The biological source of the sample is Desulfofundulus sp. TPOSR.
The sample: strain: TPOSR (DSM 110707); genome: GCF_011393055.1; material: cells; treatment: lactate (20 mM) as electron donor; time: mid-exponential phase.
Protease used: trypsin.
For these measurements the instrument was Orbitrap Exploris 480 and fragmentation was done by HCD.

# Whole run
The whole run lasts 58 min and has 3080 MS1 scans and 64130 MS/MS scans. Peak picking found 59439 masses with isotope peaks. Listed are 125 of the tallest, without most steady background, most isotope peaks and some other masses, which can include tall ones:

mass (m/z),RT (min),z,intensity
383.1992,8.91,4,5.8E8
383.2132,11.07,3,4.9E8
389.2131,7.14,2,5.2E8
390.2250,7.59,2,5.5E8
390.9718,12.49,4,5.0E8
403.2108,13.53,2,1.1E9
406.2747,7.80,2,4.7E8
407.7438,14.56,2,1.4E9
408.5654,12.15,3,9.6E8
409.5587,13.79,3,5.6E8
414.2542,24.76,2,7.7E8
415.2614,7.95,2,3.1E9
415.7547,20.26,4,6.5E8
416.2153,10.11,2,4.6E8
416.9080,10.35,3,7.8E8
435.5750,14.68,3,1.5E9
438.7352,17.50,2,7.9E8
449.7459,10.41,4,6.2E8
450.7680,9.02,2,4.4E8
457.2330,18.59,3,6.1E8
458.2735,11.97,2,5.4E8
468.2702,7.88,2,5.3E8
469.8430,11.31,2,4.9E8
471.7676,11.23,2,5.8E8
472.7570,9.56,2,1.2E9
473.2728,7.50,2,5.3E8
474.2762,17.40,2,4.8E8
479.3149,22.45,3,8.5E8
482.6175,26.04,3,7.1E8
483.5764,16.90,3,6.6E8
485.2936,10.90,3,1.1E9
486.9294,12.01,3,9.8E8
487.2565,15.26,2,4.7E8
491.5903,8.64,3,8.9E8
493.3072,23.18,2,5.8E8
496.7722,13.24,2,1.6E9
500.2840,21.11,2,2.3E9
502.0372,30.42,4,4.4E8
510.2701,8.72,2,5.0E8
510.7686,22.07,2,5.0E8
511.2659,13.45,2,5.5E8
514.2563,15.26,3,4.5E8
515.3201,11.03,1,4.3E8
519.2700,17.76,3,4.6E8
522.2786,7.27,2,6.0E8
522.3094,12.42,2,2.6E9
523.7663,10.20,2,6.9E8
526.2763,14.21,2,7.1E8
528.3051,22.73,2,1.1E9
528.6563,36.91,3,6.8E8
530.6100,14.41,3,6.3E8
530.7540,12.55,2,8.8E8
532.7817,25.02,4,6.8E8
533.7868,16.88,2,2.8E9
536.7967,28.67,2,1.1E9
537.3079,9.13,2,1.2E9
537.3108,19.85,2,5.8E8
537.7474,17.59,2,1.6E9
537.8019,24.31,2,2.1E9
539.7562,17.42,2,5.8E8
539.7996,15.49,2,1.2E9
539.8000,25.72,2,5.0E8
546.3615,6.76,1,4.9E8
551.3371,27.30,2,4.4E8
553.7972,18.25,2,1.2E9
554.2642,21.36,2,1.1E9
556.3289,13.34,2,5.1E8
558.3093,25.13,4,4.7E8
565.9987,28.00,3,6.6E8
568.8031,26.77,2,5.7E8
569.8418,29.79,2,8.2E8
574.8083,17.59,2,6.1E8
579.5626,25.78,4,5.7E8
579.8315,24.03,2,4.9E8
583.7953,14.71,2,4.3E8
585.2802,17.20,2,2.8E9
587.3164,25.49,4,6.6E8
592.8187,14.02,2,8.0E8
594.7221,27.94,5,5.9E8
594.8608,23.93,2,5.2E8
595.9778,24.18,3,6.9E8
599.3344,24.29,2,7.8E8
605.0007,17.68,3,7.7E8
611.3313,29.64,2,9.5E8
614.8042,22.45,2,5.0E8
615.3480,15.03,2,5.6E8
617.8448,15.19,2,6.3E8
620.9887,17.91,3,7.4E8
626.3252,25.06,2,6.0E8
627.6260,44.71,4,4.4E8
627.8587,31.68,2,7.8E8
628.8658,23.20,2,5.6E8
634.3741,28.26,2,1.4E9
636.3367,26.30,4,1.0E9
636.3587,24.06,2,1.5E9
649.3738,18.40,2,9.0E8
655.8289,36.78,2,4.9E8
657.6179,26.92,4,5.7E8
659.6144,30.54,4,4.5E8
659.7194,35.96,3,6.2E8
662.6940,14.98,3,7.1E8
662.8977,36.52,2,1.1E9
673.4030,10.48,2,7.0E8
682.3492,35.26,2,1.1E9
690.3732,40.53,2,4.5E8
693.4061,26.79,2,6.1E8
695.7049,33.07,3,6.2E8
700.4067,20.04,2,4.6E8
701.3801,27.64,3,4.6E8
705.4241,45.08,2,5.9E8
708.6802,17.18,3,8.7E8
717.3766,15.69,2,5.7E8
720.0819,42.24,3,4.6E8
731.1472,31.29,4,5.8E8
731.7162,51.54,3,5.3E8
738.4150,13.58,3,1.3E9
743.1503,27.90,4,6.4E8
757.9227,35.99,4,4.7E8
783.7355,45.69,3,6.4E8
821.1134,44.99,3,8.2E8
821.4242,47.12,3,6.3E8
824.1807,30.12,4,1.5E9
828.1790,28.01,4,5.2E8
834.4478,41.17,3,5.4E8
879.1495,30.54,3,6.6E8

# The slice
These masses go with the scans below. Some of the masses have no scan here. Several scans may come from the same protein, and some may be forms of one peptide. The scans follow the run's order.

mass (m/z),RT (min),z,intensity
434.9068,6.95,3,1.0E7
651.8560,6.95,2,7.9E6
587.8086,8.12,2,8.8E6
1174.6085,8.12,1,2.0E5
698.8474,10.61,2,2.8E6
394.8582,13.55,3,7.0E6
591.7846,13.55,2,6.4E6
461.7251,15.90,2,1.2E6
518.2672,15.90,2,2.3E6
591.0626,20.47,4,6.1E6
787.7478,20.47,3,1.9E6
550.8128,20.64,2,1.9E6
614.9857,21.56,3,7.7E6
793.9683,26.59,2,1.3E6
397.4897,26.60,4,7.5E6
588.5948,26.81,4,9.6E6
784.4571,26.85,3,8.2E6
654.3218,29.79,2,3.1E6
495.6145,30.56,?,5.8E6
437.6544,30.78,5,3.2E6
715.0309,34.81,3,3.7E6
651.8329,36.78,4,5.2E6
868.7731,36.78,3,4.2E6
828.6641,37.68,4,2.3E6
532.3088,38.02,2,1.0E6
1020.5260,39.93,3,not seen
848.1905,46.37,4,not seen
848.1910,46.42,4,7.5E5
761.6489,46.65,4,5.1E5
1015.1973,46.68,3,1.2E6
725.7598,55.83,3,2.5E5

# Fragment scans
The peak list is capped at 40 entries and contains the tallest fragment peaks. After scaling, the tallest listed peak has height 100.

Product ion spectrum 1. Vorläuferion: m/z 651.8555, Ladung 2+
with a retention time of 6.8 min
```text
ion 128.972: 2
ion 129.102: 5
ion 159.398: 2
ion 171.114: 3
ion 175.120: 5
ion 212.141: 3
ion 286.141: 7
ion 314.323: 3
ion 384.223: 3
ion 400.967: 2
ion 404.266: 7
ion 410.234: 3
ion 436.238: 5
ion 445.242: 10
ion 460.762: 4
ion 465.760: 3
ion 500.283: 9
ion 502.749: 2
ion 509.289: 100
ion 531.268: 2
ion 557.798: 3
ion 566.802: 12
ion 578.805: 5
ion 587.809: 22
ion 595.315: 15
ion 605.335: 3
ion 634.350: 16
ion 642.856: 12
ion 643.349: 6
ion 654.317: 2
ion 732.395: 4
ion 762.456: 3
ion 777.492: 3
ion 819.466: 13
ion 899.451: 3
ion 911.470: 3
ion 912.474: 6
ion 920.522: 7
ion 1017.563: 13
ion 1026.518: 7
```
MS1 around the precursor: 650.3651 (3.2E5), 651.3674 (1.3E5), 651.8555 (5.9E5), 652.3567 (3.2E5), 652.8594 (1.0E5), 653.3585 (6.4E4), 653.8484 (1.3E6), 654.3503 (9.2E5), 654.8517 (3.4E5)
Marked peaks: [(129.102, "y1-H2O"), (171.114, "b2"), (286.141, "b3"), (384.223, "int(PTGK)"), (404.266, "y3"), (410.234, "y7++"), (460.762, "y8++"), (500.283, "y9-H2O++"), (509.289, "y9++"), (557.798, "y10-H2O++"), (566.802, "y10++"), (578.805, "b11++"), (595.315, "y11++"), (634.350, "y5"), (642.856, "prec-H2O++"), (643.349, "prec-NH3++"), (762.456, "y6"), (819.466, "y7"), (899.451, "b9"), (920.522, "y8"), (1017.563, "y9")]
Best hit: IGDPTGKTETRK (99%)
Source protein: Tyrosine--tRNA ligase (tyrS, A0A1M6F513, Desulfofundulus thermosubterraneus)

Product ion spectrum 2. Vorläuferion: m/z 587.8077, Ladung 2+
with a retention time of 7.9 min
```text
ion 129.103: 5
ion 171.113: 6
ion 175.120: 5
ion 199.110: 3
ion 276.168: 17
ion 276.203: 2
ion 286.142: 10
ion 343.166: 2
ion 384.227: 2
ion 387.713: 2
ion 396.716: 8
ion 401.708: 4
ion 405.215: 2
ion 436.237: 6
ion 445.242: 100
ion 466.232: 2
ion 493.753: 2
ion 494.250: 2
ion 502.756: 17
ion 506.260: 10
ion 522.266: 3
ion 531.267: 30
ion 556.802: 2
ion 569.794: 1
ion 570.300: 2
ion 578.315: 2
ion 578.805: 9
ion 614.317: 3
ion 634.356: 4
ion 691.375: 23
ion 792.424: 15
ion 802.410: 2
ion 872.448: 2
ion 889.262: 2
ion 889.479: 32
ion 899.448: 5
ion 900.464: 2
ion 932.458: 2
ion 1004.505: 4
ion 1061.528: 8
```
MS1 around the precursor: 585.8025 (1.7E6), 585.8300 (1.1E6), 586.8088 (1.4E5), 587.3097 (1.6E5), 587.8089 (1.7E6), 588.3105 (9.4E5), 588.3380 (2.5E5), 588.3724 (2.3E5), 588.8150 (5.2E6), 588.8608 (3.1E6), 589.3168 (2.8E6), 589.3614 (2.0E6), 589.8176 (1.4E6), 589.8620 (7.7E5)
Compared with scan 1, this peptide measures about 128.10 Da lighter. Shared peaks include that scan's b2, b3 and b9. Moved by the same mass: that scan's y3 to 276.168 (y2 here), y5 to 506.260 (y4 here), y6 to 634.356 (y5 here), y7 to 691.375 (y6 here), y8 to 792.424 (y7 here).
Marked peaks: [(171.113, "b2"), (175.120, "y1"), (199.110, "int(PT)"), (276.168, "y2"), (286.142, "b3"), (384.227, "int(PTGK)"), (387.713, "y7-H2O++"), (396.716, "y7++"), (405.215, "y3"), (436.237, "y8-H2O++"), (445.242, "y8++"), (466.232, "b5-H2O"), (493.753, "y9-H2O++"), (494.250, "y9-H2O++ M+1"), (502.756, "y9++"), (506.260, "y4"), (522.266, "y10-H2O++"), (531.267, "y10++"), (578.805, "prec-H2O++"), (614.317, "int(PTGKTE)"), (634.356, "y5"), (691.375, "y6"), (792.424, "y7"), (872.448, "y8-NH3"), (889.479, "y8"), (899.448, "b9"), (1004.505, "y9"), (1061.528, "y10")]
Best hit: IGDPTGKTETR (99%)
Source protein: Tyrosine--tRNA ligase (tyrS, A0A1M6F513, Desulfofundulus thermosubterraneus)

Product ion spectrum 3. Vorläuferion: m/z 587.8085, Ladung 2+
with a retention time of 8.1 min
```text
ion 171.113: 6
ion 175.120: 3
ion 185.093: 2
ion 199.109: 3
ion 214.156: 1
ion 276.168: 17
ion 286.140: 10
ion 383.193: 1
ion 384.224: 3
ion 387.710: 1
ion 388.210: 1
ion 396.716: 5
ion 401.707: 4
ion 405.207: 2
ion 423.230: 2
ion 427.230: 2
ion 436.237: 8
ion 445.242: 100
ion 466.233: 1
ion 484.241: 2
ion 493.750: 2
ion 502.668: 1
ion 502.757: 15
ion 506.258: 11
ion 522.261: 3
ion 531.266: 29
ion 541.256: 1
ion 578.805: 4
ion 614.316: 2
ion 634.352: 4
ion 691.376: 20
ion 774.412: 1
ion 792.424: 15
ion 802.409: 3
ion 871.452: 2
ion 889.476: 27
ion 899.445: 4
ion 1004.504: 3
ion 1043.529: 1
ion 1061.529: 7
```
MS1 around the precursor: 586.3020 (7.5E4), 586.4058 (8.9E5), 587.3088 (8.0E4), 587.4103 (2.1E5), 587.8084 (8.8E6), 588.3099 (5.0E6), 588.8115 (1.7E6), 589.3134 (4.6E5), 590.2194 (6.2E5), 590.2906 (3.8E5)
The same precursor as scan 2 and at about the same time. Shared peaks include scan 2's y7, y7++, y8, y8++, y9, y9++, y10 and y10++.
Marked peaks: [(171.113, "b2"), (175.120, "y1"), (199.109, "int(PT)"), (276.168, "y2"), (286.140, "b3"), (383.193, "b4"), (384.224, "int(PTGK)"), (387.710, "y7-H2O++"), (396.716, "y7++"), (405.207, "y3"), (436.237, "y8-H2O++"), (445.242, "y8++"), (466.233, "b5-H2O"), (484.241, "b5"), (493.750, "y9-H2O++"), (502.757, "y9++"), (506.258, "y4"), (522.261, "y10-H2O++"), (531.266, "y10++"), (578.805, "prec-H2O++"), (614.316, "int(PTGKTE)"), (634.352, "y5"), (691.376, "y6"), (774.412, "y7-H2O"), (792.424, "y7"), (871.452, "a9"), (889.476, "y8"), (899.445, "b9"), (1004.504, "y9"), (1061.529, "y10")]
Best hit: IGDPTGKTETR (99%)
Source protein: Tyrosine--tRNA ligase (tyrS, A0A1M6F513, Desulfofundulus thermosubterraneus)

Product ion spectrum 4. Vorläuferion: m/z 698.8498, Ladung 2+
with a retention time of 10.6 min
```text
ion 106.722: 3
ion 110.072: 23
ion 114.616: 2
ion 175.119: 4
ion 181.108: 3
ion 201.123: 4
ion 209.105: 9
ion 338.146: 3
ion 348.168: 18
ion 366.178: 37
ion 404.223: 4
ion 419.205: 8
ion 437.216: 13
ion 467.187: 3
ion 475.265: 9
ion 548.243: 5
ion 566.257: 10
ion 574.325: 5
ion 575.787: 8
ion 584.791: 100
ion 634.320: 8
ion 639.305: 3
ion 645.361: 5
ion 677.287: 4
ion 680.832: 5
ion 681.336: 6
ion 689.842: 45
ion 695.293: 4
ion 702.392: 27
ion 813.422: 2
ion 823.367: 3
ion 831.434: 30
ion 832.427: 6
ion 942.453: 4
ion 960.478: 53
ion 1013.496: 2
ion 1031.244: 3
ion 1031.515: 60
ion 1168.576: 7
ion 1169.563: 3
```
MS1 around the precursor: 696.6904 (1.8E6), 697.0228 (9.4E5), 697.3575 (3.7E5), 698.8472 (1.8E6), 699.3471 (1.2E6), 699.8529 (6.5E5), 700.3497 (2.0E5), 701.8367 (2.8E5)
Marked peaks: [(110.072, "imm H"), (175.119, "y1"), (181.108, "int(HA-CO)"), (201.123, "a2"), (209.105, "int(HA)"), (338.146, "int(HAE)"), (348.168, "b3-H2O"), (366.178, "b3"), (404.223, "y4"), (419.205, "b4-H2O"), (437.216, "b4"), (467.187, "int(HAEE)"), (475.265, "y5"), (548.243, "b5-H2O"), (566.257, "b5"), (575.787, "y12-H2O++"), (584.791, "y12++"), (634.320, "y13++"), (677.287, "b6-H2O"), (689.842, "prec-H2O++"), (695.293, "b6"), (702.392, "y8"), (813.422, "y9-H2O"), (823.367, "b8"), (831.434, "y9"), (960.478, "y10"), (1013.496, "y11-H2O"), (1031.515, "y11"), (1168.576, "y12")]
Best hit: EVHAEEGAVAGATR (99%)
Source protein: Hut operon positive regulatory protein (SAMN02745219_02006, A0A1M6HG62, Desulfofundulus thermosubterraneus)

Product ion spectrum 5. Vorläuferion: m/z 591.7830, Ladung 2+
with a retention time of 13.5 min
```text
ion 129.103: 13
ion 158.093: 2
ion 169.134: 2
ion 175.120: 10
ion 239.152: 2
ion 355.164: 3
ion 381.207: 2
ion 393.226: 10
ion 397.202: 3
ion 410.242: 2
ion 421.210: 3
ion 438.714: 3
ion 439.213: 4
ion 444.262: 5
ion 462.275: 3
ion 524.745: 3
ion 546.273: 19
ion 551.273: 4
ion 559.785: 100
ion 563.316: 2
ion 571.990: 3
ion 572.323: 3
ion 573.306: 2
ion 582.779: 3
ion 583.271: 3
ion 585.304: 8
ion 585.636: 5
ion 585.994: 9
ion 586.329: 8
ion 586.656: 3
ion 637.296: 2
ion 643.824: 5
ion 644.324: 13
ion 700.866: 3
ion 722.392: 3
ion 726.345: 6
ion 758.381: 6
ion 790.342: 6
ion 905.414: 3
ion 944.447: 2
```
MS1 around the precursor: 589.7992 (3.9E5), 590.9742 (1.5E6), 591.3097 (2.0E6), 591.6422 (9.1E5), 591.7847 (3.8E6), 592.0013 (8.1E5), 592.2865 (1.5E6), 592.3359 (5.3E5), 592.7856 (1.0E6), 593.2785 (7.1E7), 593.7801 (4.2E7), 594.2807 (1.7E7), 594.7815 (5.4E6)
Marked peaks: [(158.093, "y1-NH3"), (175.120, "y1"), (393.226, "y3"), (397.202, "y6++"), (546.273, "b4"), (559.785, "prec-CH4SO++"), (582.779, "prec-H2O++"), (583.271, "prec-NH3++"), (637.296, "y5"), (726.345, "b6-CH4SO"), (790.342, "b6"), (905.414, "y7-NH3"), (944.447, "b8-CH4SO")]
Best hit: M(ox)LEREDFAR (99%)
Source protein: Tyrosine--tRNA ligase (tyrS, A0A1M6F513, Desulfofundulus thermosubterraneus)

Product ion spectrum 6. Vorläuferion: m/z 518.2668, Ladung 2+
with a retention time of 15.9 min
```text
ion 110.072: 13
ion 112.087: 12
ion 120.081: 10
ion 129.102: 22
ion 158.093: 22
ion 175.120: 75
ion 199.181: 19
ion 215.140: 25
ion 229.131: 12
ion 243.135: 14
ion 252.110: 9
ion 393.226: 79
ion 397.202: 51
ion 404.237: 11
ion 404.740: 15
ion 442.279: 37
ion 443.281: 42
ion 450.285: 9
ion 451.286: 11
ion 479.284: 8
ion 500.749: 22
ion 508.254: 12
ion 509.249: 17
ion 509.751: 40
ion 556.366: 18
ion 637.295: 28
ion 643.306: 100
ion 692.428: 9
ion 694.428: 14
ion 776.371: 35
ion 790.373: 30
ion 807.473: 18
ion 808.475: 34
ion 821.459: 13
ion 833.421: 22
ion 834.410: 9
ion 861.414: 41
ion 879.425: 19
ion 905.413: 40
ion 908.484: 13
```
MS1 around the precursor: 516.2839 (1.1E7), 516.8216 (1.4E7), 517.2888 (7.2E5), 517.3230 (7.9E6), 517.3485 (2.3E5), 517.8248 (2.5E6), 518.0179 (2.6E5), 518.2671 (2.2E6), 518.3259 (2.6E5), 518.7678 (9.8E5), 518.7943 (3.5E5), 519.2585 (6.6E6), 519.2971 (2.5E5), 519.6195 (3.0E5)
Relative to scan 5, the neutral mass is about 147.03 Da lighter. Recurring here: scan 5's y1, y3, y5 and y6++. Moved by the same mass: that scan's b6 to 643.306 (b5 here).
Marked peaks: [(112.087, "imm R-NH3"), (120.081, "imm F"), (158.093, "y1-NH3"), (175.120, "y1"), (215.140, "a2"), (229.131, "y2-NH3"), (243.135, "b2"), (393.226, "y3"), (397.202, "y6++"), (508.254, "y4"), (509.751, "prec-NH3++"), (637.295, "y5"), (643.306, "b5"), (776.371, "y6-NH3"), (790.373, "b6"), (833.421, "a7"), (861.414, "b7"), (905.413, "y7-NH3")]
Best hit: LEREDFAR (99%)
Source protein: Tyrosine--tRNA ligase (tyrS, A0A1M6F513, Desulfofundulus thermosubterraneus)

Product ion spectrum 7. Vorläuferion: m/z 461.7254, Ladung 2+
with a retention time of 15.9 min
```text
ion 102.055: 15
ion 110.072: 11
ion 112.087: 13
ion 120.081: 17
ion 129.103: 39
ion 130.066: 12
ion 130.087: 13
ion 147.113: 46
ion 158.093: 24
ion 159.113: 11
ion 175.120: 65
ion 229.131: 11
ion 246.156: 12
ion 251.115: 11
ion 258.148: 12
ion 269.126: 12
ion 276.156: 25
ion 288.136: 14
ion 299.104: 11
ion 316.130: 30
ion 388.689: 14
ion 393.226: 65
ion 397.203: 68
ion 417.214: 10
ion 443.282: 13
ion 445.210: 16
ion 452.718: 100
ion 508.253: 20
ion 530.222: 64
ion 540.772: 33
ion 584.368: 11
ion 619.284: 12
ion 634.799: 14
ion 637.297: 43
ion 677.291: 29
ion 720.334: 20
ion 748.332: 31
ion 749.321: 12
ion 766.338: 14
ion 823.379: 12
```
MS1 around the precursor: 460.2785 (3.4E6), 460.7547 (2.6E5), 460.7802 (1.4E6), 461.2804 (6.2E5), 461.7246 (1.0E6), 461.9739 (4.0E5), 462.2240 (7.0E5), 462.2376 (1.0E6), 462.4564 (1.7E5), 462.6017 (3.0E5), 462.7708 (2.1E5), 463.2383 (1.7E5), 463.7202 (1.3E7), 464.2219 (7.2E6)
Relative to scan 6, this peptide measures about 113.08 Da lighter. The two peak together, so the shorter may have broken off the longer in the ion source. Shared peaks include scan 6's y1, y3, y4, y5 and y6++. Shifted by that mass: that scan's b5 to 530.222 (b4 here), b6 to 677.291 (b5 here), b7 to 748.332 (b6 here).
Marked peaks: [(102.055, "a1"), (112.087, "imm R-NH3"), (120.081, "imm F"), (158.093, "y1-NH3"), (175.120, "y1"), (229.131, "y2-NH3"), (246.156, "y2"), (269.126, "b2-NH3"), (388.689, "y6-NH3++"), (393.226, "y3"), (397.203, "y6++"), (452.718, "prec-H2O++"), (508.253, "y4"), (530.222, "b4"), (619.284, "y5-H2O"), (637.297, "y5"), (677.291, "b5"), (720.334, "a6"), (748.332, "b6")]
Best hit: EREDFAR (99%)
Source protein: Tyrosine--tRNA ligase (tyrS, A0A1M6F513, Desulfofundulus thermosubterraneus)

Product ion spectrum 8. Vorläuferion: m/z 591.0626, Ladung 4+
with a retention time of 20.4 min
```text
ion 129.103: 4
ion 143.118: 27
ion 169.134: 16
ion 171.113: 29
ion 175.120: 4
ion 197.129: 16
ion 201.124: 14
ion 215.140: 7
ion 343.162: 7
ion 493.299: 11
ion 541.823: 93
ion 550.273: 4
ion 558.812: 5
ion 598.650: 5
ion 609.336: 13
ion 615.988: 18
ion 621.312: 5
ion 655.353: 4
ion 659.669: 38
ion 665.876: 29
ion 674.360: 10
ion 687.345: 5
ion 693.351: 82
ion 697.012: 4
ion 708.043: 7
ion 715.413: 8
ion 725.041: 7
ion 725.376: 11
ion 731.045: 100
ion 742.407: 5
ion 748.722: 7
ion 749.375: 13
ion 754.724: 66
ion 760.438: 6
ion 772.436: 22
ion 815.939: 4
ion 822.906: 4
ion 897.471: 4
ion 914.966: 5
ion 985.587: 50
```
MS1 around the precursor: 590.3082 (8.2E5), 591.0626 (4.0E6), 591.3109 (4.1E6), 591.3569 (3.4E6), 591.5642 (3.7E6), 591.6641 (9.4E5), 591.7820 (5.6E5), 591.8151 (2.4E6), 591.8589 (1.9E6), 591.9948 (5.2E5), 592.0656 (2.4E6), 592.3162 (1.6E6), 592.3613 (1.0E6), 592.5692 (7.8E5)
Marked peaks: [(143.118, "a2"), (171.113, "b2"), (175.120, "y1"), (197.129, "int(LT-H2O)"), (201.124, "int(LS)"), (215.140, "int(LT)"), (615.988, "y15+++"), (659.669, "y16+++"), (693.351, "y17+++"), (731.045, "y18+++"), (754.724, "y19+++"), (822.906, "y13-NH3++"), (914.966, "y15-NH3++")]
Best hit: VALTMALSEDREQERELKSR (90%)
Source protein: Hut operon positive regulatory protein (SAMN02745219_02006, A0A1M6HG62, Desulfofundulus thermosubterraneus)

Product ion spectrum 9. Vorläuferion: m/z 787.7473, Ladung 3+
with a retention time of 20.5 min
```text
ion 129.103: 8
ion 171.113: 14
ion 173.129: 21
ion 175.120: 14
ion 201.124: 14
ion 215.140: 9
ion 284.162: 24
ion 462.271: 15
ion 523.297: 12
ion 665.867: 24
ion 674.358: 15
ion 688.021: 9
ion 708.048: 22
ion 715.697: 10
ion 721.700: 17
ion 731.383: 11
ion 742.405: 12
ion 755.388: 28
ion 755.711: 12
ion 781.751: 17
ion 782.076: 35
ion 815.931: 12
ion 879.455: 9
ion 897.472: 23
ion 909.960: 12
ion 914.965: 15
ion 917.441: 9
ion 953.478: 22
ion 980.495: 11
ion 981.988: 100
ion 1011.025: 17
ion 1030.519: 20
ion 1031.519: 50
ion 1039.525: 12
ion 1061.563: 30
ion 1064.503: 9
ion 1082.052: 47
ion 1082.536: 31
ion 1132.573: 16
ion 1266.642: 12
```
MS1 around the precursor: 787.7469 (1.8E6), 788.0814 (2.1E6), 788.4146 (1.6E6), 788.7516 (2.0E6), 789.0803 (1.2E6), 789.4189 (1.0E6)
Marked peaks: [(171.113, "b2"), (175.120, "y1"), (523.297, "y8++"), (665.867, "y10++"), (781.751, "prec-H2O+++"), (782.076, "prec-NH3+++"), (879.455, "y14-NH3++"), (914.965, "y15-NH3++"), (980.495, "y16-NH3++"), (1030.519, "y17-H2O++"), (1031.519, "b10"), (1039.525, "y17++")]
Best hit: VALTMALSEDREQERELKSR (90%)
Source protein: Hut operon positive regulatory protein (SAMN02745219_02006, A0A1M6HG62, Desulfofundulus thermosubterraneus)

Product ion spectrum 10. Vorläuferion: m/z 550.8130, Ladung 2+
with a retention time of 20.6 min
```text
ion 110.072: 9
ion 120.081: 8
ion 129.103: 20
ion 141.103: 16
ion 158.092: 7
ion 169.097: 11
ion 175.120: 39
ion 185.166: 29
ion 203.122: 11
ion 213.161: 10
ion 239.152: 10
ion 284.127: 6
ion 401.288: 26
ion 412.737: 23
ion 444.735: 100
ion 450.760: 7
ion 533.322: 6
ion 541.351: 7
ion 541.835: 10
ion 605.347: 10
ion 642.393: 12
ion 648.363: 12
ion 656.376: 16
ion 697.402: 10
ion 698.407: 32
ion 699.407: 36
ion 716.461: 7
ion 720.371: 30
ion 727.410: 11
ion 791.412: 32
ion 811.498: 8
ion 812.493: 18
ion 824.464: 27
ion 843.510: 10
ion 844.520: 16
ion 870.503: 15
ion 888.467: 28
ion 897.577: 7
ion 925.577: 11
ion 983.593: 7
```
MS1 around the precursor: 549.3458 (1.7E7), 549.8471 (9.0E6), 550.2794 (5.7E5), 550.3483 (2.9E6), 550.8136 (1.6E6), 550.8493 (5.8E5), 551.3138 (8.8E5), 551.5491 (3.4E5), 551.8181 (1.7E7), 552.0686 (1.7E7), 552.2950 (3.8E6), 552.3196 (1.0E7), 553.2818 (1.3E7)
Marked peaks: [(141.103, "int(PA-CO)"), (158.092, "y1-NH3"), (169.097, "int(PA)"), (175.120, "y1"), (185.166, "a2"), (213.161, "b2"), (284.127, "int(PAD)"), (401.288, "y3"), (412.737, "y8-CH4SO++"), (444.735, "y8++"), (541.351, "y5-CH4SO"), (605.347, "y5"), (656.376, "y6-CH4SO"), (720.371, "y6"), (727.410, "y7-CH4SO"), (791.412, "y7"), (824.464, "y8-CH4SO"), (888.467, "y8")]
Best hit: LVPADGM(ox)IIR (99%)
Source protein: Tyrosine--tRNA ligase (tyrS, A0A1M6F513, Desulfofundulus thermosubterraneus)

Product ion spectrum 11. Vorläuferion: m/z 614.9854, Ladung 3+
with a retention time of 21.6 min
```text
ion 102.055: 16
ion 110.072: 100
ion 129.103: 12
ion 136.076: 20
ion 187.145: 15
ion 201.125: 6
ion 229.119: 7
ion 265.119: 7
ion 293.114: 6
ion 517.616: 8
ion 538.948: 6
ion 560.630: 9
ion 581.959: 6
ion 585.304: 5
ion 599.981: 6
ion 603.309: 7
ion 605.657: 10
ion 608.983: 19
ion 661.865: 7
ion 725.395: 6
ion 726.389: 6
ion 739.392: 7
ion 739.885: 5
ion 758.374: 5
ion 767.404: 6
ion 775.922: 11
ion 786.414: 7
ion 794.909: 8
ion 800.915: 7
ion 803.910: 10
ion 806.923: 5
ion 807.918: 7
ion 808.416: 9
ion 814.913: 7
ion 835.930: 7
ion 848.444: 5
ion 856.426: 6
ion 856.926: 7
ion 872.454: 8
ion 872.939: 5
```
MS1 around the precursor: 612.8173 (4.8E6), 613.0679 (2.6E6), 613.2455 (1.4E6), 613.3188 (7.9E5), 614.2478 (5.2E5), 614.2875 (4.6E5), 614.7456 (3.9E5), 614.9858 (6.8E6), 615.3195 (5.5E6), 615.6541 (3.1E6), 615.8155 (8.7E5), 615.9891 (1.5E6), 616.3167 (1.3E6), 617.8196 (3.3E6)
Marked peaks: no assignments
Best hit: unassigned

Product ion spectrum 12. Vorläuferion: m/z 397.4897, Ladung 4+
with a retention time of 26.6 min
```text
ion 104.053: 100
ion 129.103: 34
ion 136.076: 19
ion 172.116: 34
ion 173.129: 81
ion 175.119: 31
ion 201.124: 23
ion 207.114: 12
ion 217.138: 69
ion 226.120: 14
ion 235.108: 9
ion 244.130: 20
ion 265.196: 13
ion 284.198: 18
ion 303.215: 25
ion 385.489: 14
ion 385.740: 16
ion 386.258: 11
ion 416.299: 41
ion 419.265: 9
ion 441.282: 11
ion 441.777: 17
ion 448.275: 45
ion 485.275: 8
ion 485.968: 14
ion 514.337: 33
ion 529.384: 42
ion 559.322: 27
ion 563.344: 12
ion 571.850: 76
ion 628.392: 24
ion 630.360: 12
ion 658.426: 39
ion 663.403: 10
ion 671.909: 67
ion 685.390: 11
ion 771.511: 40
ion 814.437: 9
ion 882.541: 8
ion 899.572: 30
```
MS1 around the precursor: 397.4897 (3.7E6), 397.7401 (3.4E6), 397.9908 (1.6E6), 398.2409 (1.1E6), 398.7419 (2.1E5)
Marked peaks: [(104.053, "imm M"), (173.129, "int(LS-CO)"), (175.119, "y1"), (201.124, "int(LS)"), (217.138, "a2"), (244.130, "int(DK)"), (265.196, "y4++"), (303.215, "y2"), (386.258, "y6++"), (416.299, "y3"), (419.265, "y10+++"), (441.282, "y7-H2O++"), (441.777, "y7-NH3++"), (448.275, "y11+++"), (485.275, "int(IDKQ)"), (485.968, "y12+++"), (514.337, "y8++"), (529.384, "y4"), (571.850, "y9++"), (628.392, "y10++"), (658.426, "y5"), (671.909, "y11++"), (771.511, "y6"), (882.541, "y7-NH3"), (899.572, "y7")]
Best hit: MLSIDKQLEIIKR (99%)
Source protein: Tyrosine--tRNA ligase (tyrS, A0A1M6F513, Desulfofundulus thermosubterraneus)

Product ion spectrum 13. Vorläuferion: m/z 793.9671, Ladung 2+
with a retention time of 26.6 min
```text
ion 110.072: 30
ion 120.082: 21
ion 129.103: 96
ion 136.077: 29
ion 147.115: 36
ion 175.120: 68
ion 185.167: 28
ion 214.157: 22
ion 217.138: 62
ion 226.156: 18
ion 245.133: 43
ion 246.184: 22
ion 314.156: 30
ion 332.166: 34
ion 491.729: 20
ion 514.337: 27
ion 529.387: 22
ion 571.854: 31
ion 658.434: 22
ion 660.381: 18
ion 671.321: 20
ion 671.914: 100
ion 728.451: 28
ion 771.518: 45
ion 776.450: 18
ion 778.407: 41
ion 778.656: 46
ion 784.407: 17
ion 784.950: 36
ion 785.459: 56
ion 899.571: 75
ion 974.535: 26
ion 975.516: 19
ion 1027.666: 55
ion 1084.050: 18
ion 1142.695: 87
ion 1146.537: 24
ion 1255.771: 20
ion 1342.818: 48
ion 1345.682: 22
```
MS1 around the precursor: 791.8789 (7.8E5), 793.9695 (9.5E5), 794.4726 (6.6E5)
Same neutral mass as scan 12, at another charge and at about the same time. The peaks in common include scan 12's y1, y4, y5, y6, y7, y8++, y9++ and y11++.
Marked peaks: [(175.120, "y1"), (217.138, "a2"), (245.133, "b2"), (314.156, "b3-H2O"), (332.166, "b3"), (514.337, "y8++"), (529.387, "y4"), (571.854, "y9++"), (658.434, "y5"), (671.914, "y11++"), (728.451, "y12++"), (771.518, "y6"), (785.459, "prec-NH3++"), (899.571, "y7"), (1027.666, "y8"), (1142.695, "y9"), (1255.771, "y10"), (1342.818, "y11")]
Best hit: MLSIDKQLEIIKR (90%)
Source protein: Tyrosine--tRNA ligase (tyrS, A0A1M6F513, Desulfofundulus thermosubterraneus)

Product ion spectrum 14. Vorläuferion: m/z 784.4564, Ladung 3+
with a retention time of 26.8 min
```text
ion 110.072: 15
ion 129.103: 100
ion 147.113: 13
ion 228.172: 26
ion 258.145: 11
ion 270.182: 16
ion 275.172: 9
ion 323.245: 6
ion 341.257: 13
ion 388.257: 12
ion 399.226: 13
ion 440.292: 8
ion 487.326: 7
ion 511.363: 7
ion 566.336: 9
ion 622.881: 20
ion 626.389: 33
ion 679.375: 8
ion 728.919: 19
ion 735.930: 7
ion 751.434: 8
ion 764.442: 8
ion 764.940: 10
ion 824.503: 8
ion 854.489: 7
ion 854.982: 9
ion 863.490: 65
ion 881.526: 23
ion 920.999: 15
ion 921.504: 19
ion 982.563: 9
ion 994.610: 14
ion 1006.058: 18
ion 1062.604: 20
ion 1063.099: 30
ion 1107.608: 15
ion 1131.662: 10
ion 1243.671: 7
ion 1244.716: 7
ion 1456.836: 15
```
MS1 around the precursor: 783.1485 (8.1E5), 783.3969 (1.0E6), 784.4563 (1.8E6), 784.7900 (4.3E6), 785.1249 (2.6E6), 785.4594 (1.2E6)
Marked peaks: [(110.072, "imm H"), (129.103, "y1-H2O"), (147.113, "y1"), (228.172, "b2"), (258.145, "y2-NH3"), (275.172, "y2"), (323.245, "b3-H2O"), (341.257, "b3"), (388.257, "y3"), (399.226, "int(LGLD)"), (440.292, "int(VVLQ)"), (487.326, "y4"), (511.363, "b5"), (566.336, "y10++"), (622.881, "y11++"), (626.389, "b6"), (679.375, "b13++"), (728.919, "y13++"), (735.930, "b14++"), (751.434, "y21+++"), (764.442, "b15++"), (764.940, "b15++ M+1"), (824.503, "b8"), (854.489, "y16-H2O++"), (854.982, "y16-NH3++"), (863.490, "y16++"), (881.526, "y8"), (920.999, "y17++"), (921.504, "y17++ M+1"), (982.563, "b19++"), (994.610, "y9"), (1006.058, "y19++"), (1062.604, "y20++"), (1063.099, "y20++ M+1"), (1107.608, "b11"), (1131.662, "y10"), (1456.836, "y13")]
Best hit: VKLGLDPTAPDIHLGHTVVLQK (99%)
Source protein: Tyrosine--tRNA ligase (tyrS, A0A1M6F513, Desulfofundulus thermosubterraneus)

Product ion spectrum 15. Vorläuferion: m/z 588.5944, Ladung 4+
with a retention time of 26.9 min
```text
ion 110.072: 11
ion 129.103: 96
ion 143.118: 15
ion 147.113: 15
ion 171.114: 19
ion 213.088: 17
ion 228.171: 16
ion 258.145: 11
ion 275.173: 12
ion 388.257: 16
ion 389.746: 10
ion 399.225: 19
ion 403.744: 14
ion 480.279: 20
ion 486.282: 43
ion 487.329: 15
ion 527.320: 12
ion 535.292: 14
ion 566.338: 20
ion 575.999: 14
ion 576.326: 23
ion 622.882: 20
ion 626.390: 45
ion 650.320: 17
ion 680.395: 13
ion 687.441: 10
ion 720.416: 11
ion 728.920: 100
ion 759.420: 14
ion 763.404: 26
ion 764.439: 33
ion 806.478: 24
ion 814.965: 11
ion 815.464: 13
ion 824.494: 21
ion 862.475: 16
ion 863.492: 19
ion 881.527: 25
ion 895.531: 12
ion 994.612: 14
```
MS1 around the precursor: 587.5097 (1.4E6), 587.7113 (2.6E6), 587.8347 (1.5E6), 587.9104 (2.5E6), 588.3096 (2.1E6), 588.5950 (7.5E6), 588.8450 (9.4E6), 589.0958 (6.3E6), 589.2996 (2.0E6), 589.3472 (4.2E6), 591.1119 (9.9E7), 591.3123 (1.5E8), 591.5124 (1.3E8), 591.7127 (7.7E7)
The same neutral mass as scan 14, in a different charge state and at about the same time. The peaks in common include that scan's y3, y4, y8, y9, y10++, y11++, y13++ and y16++.
Marked peaks: [(110.072, "imm H"), (129.103, "y1-H2O"), (143.118, "int(LG-CO)"), (147.113, "y1"), (171.114, "int(LG)"), (213.088, "int(DP)"), (228.171, "b2"), (258.145, "y2-NH3"), (275.173, "y2"), (388.257, "y3"), (399.225, "int(LGLD)"), (403.744, "b8-H2O++"), (486.282, "y13+++"), (487.329, "y4"), (566.338, "y10++"), (575.999, "y16+++"), (622.882, "y11++"), (626.390, "b6"), (680.395, "y12++"), (687.441, "y6"), (720.416, "y13-NH3++"), (728.920, "y13++"), (764.439, "b15++"), (806.478, "b8-H2O"), (814.965, "y15++"), (815.464, "y15++ M+1"), (824.494, "b8"), (863.492, "y16++"), (881.527, "y8"), (895.531, "b9"), (994.612, "y9")]
Best hit: VKLGLDPTAPDIHLGHTVVLQK (99%)
Source protein: Tyrosine--tRNA ligase (tyrS, A0A1M6F513, Desulfofundulus thermosubterraneus)

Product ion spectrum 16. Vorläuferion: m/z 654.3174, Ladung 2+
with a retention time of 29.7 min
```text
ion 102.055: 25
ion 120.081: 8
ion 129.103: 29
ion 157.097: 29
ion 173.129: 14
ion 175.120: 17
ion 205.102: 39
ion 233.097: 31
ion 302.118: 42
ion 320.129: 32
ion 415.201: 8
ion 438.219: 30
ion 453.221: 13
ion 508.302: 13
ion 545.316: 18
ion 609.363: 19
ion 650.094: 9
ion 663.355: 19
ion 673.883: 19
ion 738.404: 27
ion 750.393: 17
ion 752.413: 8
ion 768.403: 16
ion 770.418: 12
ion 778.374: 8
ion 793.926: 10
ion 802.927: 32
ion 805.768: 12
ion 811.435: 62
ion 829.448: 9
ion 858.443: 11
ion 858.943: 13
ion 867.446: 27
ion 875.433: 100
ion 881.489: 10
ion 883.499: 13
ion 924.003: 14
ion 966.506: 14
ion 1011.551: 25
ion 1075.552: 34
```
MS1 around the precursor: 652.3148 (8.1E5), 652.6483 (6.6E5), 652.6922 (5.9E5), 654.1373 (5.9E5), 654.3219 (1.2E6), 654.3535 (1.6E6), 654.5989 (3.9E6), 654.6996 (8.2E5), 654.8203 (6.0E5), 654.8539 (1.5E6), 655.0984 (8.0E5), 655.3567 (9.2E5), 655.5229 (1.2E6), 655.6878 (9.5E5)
Marked peaks: [(102.055, "imm E"), (175.120, "y1"), (205.102, "a2"), (233.097, "b2"), (302.118, "b3-H2O"), (320.129, "b3"), (415.201, "b4-H2O"), (438.219, "y7++"), (663.355, "y5"), (778.374, "y6"), (811.435, "y7-CH4SO"), (875.433, "y7"), (1011.551, "y9-CH4SO"), (1075.552, "y9")]
Best hit: TMSLPDELM(ox)VR (90%)
Source protein: Tyrosine--tRNA ligase (tyrS, A0A1M6F513, Desulfofundulus thermosubterraneus)

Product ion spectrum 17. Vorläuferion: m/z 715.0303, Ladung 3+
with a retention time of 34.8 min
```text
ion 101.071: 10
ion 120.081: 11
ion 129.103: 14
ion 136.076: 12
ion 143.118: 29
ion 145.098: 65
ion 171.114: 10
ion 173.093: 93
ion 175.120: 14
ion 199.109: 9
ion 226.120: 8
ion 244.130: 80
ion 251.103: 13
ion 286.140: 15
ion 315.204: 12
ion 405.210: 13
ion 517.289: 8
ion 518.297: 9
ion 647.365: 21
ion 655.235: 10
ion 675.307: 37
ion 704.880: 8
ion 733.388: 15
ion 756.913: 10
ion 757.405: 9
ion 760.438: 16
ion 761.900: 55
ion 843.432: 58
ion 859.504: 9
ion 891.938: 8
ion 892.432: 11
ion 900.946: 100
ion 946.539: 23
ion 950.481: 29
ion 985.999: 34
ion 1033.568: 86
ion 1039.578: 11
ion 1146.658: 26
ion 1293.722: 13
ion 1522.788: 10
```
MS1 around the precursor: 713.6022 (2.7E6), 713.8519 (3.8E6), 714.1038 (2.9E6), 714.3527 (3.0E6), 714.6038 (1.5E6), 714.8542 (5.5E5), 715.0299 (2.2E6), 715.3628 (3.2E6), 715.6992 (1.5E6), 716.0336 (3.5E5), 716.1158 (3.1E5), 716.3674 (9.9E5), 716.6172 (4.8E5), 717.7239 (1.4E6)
Marked peaks: [(120.081, "imm F"), (136.076, "imm Y"), (143.118, "int(AV-CO)"), (145.098, "a2"), (171.114, "int(AV)"), (173.093, "b2"), (175.120, "y1"), (226.120, "b3-H2O"), (244.130, "b3"), (286.140, "int(AVD)"), (405.210, "y3"), (517.289, "y9++"), (518.297, "y4"), (647.365, "y11++"), (704.880, "y12++"), (733.388, "y13++"), (760.438, "y6"), (761.900, "y14++"), (843.432, "y15++"), (859.504, "y7"), (891.938, "y16-H2O++"), (892.432, "y16-NH3++"), (900.946, "y16++"), (946.539, "y8"), (950.481, "y17++"), (985.999, "y18++"), (1033.568, "y9"), (1146.658, "y10"), (1293.722, "y11"), (1522.788, "y14")]
Best hit: TAAVDYGGDFISSVNKITER (99%)
Source protein: Hut operon positive regulatory protein (SAMN02745219_02006, A0A1M6HG62, Desulfofundulus thermosubterraneus)

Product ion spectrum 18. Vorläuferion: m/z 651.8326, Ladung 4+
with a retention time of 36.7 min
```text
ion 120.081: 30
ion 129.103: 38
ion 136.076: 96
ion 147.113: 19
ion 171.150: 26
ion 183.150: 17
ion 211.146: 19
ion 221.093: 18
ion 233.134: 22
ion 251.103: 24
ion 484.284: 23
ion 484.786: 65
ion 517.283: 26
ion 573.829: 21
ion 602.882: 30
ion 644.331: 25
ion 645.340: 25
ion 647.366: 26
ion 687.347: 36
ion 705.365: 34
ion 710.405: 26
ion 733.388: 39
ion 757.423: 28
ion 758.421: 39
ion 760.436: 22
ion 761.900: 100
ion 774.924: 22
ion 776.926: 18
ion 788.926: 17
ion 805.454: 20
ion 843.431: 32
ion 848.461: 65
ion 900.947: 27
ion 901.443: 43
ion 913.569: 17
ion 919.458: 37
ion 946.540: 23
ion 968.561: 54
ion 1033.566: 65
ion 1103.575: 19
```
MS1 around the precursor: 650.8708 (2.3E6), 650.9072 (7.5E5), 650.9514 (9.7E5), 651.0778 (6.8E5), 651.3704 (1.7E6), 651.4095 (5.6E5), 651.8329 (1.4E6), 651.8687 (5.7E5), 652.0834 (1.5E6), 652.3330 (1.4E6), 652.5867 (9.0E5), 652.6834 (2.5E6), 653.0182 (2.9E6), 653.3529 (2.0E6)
Compared with scan 17, this peptide measures about 461.23 Da heavier. Recurring here: scan 17's y8, y9, y9++, y11++, y13++, y14++, y15++ and y16++. Moved by the same mass: scan 17's b3 to 705.365 (b7 here).
Marked peaks: [(120.081, "imm F"), (136.076, "imm Y"), (221.093, "int(YG)"), (517.283, "y9++"), (573.829, "y10++"), (647.366, "y11++"), (687.347, "b7-H2O"), (705.365, "b7"), (733.388, "y13++"), (760.436, "y6"), (761.900, "y14++"), (843.431, "y15++"), (900.947, "y16++"), (901.443, "b9-H2O"), (919.458, "b9"), (946.540, "y8"), (1033.566, "y9")]
Best hit: EGFKTAAVDYGGDFISSVNKITER (90%)
Source protein: Hut operon positive regulatory protein (SAMN02745219_02006, A0A1M6HG62, Desulfofundulus thermosubterraneus)

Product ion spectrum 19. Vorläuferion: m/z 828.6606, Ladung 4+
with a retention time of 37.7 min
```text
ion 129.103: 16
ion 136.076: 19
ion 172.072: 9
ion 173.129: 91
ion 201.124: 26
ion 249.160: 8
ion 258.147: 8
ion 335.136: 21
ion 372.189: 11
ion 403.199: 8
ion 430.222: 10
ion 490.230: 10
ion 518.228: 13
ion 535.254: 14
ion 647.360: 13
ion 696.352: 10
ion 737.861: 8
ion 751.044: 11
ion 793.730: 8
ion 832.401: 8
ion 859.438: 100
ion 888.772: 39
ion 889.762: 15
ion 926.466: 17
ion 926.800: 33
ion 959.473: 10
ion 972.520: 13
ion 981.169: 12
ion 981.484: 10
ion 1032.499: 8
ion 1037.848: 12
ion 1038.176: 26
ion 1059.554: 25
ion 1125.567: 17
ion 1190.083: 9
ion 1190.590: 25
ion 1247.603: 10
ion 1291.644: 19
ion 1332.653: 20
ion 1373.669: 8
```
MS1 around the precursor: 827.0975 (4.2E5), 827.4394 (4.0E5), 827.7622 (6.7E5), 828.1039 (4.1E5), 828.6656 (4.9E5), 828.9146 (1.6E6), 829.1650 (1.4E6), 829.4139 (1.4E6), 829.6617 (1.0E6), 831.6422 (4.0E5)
Marked peaks: [(136.076, "imm Y"), (172.072, "int(GN)"), (173.129, "a2"), (201.124, "b2"), (258.147, "b3"), (335.136, "int(GNY)"), (372.189, "b4"), (430.222, "y7++"), (518.228, "b5-NH3"), (535.254, "b5"), (647.360, "y5"), (793.730, "y20+++"), (859.438, "y7"), (888.772, "y23+++"), (926.466, "y24+++"), (926.800, "y24+++ M+1"), (972.520, "y8"), (1037.848, "y27+++"), (1038.176, "y27+++ M+1"), (1059.554, "y9"), (1125.567, "y19++"), (1190.083, "y20++"), (1190.590, "y10"), (1247.603, "y21++"), (1291.644, "y11"), (1332.653, "y23++")]
Best hit: SLGNYIGIDEPPREMYGKTMSLPDELMVR (99%)
Source protein: Tyrosine--tRNA ligase (tyrS, A0A1M6F513, Desulfofundulus thermosubterraneus)

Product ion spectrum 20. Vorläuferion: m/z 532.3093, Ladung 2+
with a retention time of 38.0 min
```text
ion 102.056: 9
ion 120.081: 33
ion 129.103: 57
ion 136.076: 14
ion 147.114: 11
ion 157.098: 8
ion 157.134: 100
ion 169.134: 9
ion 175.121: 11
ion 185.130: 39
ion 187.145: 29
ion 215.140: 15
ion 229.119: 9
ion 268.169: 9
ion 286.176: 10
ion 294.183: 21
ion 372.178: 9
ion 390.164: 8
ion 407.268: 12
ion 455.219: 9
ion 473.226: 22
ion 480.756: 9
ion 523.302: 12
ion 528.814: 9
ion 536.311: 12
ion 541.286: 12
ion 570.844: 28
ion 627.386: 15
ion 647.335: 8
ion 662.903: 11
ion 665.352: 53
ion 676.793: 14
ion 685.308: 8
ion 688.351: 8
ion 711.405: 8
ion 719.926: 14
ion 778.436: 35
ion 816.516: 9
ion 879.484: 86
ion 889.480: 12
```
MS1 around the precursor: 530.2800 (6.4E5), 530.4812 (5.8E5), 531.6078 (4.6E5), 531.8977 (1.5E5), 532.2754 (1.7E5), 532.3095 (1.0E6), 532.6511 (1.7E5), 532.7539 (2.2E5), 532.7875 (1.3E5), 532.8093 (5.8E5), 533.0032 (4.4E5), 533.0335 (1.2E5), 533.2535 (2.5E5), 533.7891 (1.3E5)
Marked peaks: [(102.056, "imm E"), (120.081, "imm F"), (129.103, "y1-H2O"), (147.114, "y1"), (157.134, "a2"), (185.130, "b2"), (187.145, "int(LT-CO)"), (215.140, "int(LT)"), (268.169, "b3-H2O"), (286.176, "b3"), (294.183, "y2"), (372.178, "int(IEE)"), (407.268, "y3"), (473.226, "int(TIEE)"), (523.302, "prec-H2O++"), (536.311, "y4"), (665.352, "y5"), (778.436, "y6"), (879.484, "y7")]
Best hit: ALTIEEIFK (99%)
Source protein: DUF4351 domain-containing protein (GFC01_10375, A0A6N7IU80, Desulfofundulus thermobenzoicus)

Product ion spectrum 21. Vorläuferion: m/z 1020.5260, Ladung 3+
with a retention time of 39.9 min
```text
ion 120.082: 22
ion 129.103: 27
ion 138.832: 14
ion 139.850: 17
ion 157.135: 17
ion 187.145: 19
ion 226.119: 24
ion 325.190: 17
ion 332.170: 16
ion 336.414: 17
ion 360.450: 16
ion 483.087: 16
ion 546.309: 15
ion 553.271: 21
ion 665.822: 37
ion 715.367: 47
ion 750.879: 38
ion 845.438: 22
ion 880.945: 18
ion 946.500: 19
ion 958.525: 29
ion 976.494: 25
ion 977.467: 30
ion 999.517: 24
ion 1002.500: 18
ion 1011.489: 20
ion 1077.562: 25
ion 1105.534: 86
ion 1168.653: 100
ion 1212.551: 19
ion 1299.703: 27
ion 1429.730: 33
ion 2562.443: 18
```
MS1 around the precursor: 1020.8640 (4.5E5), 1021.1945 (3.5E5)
Marked peaks: [(129.103, "y1-H2O"), (187.145, "a2"), (226.119, "int(PQ)"), (325.190, "b3-H2O"), (553.271, "b9++"), (665.822, "b11++"), (715.367, "b12++"), (750.879, "b13++"), (845.438, "y8"), (880.945, "b15++"), (958.525, "y9"), (976.494, "b8"), (1105.534, "b9"), (1168.653, "y11"), (1299.703, "y12"), (1429.730, "b12")]
Best hit: TLQREYGQEPQVAIM(ox)MPILEGLDGVQK (90%)
Source protein: Tyrosine--tRNA ligase (tyrS, A0A1M6F513, Desulfofundulus thermosubterraneus)

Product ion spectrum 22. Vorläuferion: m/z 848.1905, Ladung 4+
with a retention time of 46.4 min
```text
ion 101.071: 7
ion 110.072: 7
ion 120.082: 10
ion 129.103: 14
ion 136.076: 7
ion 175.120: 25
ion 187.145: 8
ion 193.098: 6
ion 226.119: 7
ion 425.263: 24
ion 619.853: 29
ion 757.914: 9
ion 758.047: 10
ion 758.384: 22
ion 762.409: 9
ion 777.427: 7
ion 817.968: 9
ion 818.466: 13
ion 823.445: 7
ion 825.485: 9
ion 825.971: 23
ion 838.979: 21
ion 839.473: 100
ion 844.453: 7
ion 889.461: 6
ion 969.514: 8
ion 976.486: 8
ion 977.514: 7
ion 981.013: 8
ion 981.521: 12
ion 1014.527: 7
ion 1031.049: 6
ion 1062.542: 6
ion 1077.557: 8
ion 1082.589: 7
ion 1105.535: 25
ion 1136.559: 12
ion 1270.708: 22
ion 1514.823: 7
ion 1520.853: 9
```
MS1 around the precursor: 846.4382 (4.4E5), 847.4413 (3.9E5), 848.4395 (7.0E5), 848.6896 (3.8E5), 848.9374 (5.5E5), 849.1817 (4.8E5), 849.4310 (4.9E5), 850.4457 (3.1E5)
Marked peaks: [(101.071, "imm Q"), (129.103, "y1-H2O"), (136.076, "imm Y"), (187.145, "a2"), (757.914, "y14++"), (762.409, "y21+++"), (777.427, "y7"), (823.445, "y15++"), (976.486, "b8"), (981.013, "y18++"), (981.521, "y18++ M+1"), (1062.542, "y10"), (1105.535, "b9"), (1514.823, "y14")]
Best hit: TLQREYGQEPQVAIMMPILEGLDGVQKMSK (60%)
Source protein: Tyrosine--tRNA ligase (tyrS, A0A1M6F513, Desulfofundulus thermosubterraneus), if the peptide is right

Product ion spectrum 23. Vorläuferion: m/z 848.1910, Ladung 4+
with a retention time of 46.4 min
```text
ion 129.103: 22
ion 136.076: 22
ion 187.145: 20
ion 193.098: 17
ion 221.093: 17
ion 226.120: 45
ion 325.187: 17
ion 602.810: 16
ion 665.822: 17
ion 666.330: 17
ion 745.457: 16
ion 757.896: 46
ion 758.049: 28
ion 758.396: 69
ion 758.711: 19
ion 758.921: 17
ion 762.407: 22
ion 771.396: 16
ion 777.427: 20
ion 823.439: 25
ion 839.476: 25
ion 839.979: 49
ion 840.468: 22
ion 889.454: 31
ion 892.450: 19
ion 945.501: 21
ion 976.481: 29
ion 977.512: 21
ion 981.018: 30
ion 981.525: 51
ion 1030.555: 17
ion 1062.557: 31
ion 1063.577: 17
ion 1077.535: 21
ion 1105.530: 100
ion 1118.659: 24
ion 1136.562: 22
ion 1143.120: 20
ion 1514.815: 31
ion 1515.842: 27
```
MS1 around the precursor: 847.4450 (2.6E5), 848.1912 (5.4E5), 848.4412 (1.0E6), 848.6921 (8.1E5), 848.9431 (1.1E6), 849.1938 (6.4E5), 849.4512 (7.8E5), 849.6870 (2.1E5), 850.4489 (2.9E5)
Relative to scan 21, this peptide measures about 330.18 Da heavier. Shared peaks include that scan's b8, b9 and b11++.
Marked peaks: [(129.103, "y1-H2O"), (136.076, "imm Y"), (187.145, "a2"), (193.098, "int(YG-CO)"), (221.093, "int(YG)"), (226.120, "int(PQ)"), (325.187, "b3-H2O"), (665.822, "b11++"), (666.330, "b11++ M+1"), (762.407, "y21+++"), (777.427, "y7"), (823.439, "y15++"), (892.450, "y8"), (945.501, "y17++"), (976.481, "b8"), (981.018, "y18++"), (981.525, "y18++ M+1"), (1030.555, "y19++"), (1062.557, "y10"), (1077.535, "a9"), (1105.530, "b9"), (1143.120, "y21++"), (1514.815, "y14")]
Best hit: TLQREYGQEPQVAIMMPILEGLDGVQKMSK (90%)
Source protein: Tyrosine--tRNA ligase (tyrS, A0A1M6F513, Desulfofundulus thermosubterraneus)

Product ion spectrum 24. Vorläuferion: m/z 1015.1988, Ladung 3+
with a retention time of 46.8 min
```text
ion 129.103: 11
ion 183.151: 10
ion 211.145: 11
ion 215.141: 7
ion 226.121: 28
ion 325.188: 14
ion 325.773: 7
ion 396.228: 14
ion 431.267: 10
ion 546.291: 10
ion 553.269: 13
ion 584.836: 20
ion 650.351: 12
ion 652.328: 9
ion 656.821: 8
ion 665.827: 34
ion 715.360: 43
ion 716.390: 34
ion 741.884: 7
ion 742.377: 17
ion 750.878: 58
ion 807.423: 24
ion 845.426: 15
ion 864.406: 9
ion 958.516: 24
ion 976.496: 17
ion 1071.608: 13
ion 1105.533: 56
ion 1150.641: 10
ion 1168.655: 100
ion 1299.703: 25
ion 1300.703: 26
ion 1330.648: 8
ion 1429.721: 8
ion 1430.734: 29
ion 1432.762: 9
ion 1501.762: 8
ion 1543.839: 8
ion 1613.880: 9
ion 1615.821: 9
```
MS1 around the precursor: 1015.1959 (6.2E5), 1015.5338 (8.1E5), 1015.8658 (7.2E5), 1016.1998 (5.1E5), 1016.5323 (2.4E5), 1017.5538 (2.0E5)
Compared with scan 21, this peptide measures about 15.98 Da lighter. The peaks in common include that scan's b11++, b12, b12++, b13++, y8, y9, y11 and y12.
Marked peaks: [(129.103, "y1-H2O"), (183.151, "int(PI-CO)"), (211.145, "int(PI)"), (215.141, "b2"), (226.121, "int(PQ)"), (325.188, "b3-H2O"), (396.228, "int(PQVA)"), (431.267, "y4"), (546.291, "y5"), (553.269, "b9++"), (584.836, "y11++"), (650.351, "y12++"), (656.821, "b11-H2O++"), (665.827, "b11++"), (715.360, "b12++"), (716.390, "y7"), (741.884, "b13-H2O++"), (742.377, "b13-NH3++"), (750.878, "b13++"), (807.423, "b14++"), (845.426, "y8"), (958.516, "y9"), (976.496, "b8"), (1071.608, "y10"), (1105.533, "b9"), (1150.641, "y11-H2O"), (1168.655, "y11"), (1299.703, "y12"), (1300.703, "y12 M+1"), (1330.648, "b11"), (1429.721, "b12"), (1430.734, "y13"), (1543.839, "y14")]
Best hit: TLQREYGQEPQVAIMMPILEGLDGVQK (99%)
Source protein: Tyrosine--tRNA ligase (tyrS, A0A1M6F513, Desulfofundulus thermosubterraneus)

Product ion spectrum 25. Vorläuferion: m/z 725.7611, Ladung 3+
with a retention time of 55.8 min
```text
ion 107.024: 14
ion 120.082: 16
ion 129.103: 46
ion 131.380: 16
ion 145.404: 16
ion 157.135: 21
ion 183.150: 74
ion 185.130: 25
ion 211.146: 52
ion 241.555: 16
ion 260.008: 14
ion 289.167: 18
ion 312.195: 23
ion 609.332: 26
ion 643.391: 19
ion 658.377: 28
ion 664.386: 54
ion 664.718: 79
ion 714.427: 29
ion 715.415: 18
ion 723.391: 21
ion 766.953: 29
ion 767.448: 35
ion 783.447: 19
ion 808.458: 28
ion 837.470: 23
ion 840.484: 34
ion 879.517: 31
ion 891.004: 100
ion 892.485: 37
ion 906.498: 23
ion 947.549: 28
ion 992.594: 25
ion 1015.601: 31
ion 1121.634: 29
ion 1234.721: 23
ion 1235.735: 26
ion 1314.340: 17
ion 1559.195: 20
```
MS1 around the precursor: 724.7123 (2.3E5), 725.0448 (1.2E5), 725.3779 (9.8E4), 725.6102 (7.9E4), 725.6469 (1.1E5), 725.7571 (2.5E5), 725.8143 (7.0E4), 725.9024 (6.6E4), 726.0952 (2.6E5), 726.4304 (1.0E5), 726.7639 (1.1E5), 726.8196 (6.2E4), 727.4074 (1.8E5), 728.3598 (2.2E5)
Marked peaks: [(120.082, "imm F"), (157.135, "a2"), (183.150, "int(PL-CO)"), (185.130, "b2"), (211.146, "int(PL)"), (312.195, "int(PLT)"), (609.332, "y5"), (643.391, "b6"), (664.386, "y18+++"), (664.718, "y18+++ M+1"), (714.427, "b7"), (766.953, "y14++"), (767.448, "y14++ M+1"), (808.458, "y7"), (840.484, "y15++"), (879.517, "y8"), (891.004, "y16++"), (947.549, "y17++"), (992.594, "y9"), (1121.634, "y10"), (1234.721, "y11")]
Best hit: LAPLTFAQVIELAAKYTVAR (99%)
Source protein: Tyrosine--tRNA ligase (tyrS, A0A1M6F513, Desulfofundulus thermosubterraneus)

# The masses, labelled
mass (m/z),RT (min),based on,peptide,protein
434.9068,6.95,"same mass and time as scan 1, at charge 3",IGDPTGKTETRK,tyrS
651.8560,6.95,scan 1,IGDPTGKTETRK,tyrS
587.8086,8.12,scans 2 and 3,IGDPTGKTETR,tyrS
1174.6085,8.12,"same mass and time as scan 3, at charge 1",IGDPTGKTETR,tyrS
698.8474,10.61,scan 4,EVHAEEGAVAGATR,Hut operon positive regulatory protein (A0A1M6HG62)
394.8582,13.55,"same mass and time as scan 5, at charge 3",M(ox)LEREDFAR,tyrS
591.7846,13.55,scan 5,M(ox)LEREDFAR,tyrS
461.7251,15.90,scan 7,EREDFAR,tyrS
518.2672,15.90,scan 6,LEREDFAR,tyrS
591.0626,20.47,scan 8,VALTMALSEDREQERELKSR,Hut operon positive regulatory protein (A0A1M6HG62)
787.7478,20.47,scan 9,VALTMALSEDREQERELKSR,Hut operon positive regulatory protein (A0A1M6HG62)
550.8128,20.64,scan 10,LVPADGM(ox)IIR,tyrS
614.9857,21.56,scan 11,no label,-
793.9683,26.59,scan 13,MLSIDKQLEIIKR,tyrS
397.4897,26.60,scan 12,MLSIDKQLEIIKR,tyrS
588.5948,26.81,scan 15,VKLGLDPTAPDIHLGHTVVLQK,tyrS
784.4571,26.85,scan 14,VKLGLDPTAPDIHLGHTVVLQK,tyrS
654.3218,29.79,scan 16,TMSLPDELM(ox)VR,tyrS
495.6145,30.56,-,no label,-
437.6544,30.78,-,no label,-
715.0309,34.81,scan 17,TAAVDYGGDFISSVNKITER,Hut operon positive regulatory protein (A0A1M6HG62)
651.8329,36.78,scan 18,EGFKTAAVDYGGDFISSVNKITER,Hut operon positive regulatory protein (A0A1M6HG62)
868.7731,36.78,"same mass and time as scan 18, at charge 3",EGFKTAAVDYGGDFISSVNKITER,Hut operon positive regulatory protein (A0A1M6HG62)
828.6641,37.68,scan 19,SLGNYIGIDEPPREMYGKTMSLPDELMVR,tyrS
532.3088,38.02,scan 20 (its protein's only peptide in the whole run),ALTIEEIFK,DUF4351 domain-containing protein (A0A6N7IU80) (rests on one peptide)
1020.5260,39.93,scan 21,TLQREYGQEPQVAIM(ox)MPILEGLDGVQK,tyrS
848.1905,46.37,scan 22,TLQREYGQEPQVAIMMPILEGLDGVQKMSK (uncertain),"tyrS, if the peptide is right"
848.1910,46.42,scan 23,TLQREYGQEPQVAIMMPILEGLDGVQKMSK,tyrS
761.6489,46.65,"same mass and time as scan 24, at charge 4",TLQREYGQEPQVAIMMPILEGLDGVQK,tyrS
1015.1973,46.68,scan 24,TLQREYGQEPQVAIMMPILEGLDGVQK,tyrS
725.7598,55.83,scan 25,LAPLTFAQVIELAAKYTVAR,tyrS

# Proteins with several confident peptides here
- Scans 1, 2, 3, 5, 6, 7, 10, 12, 13, 14, 15, 16, 19, 21, 23, 24 and 25: 13 peptides of Tyrosine--tRNA ligase (tyrS, A0A1M6F513, Desulfofundulus thermosubterraneus). These scans cover residues 1-13, 40-61, 83-94, 130-158, 204-262 and 386-395 of its 408 residues. Scan 22 may belong here too.
- Scans 4, 8, 9, 17 and 18: 4 peptides of Hut operon positive regulatory protein (SAMN02745219_02006, A0A1M6HG62, Desulfofundulus thermosubterraneus). These scans cover residues 12-31, 35-58 and 71-84 of its 139 residues.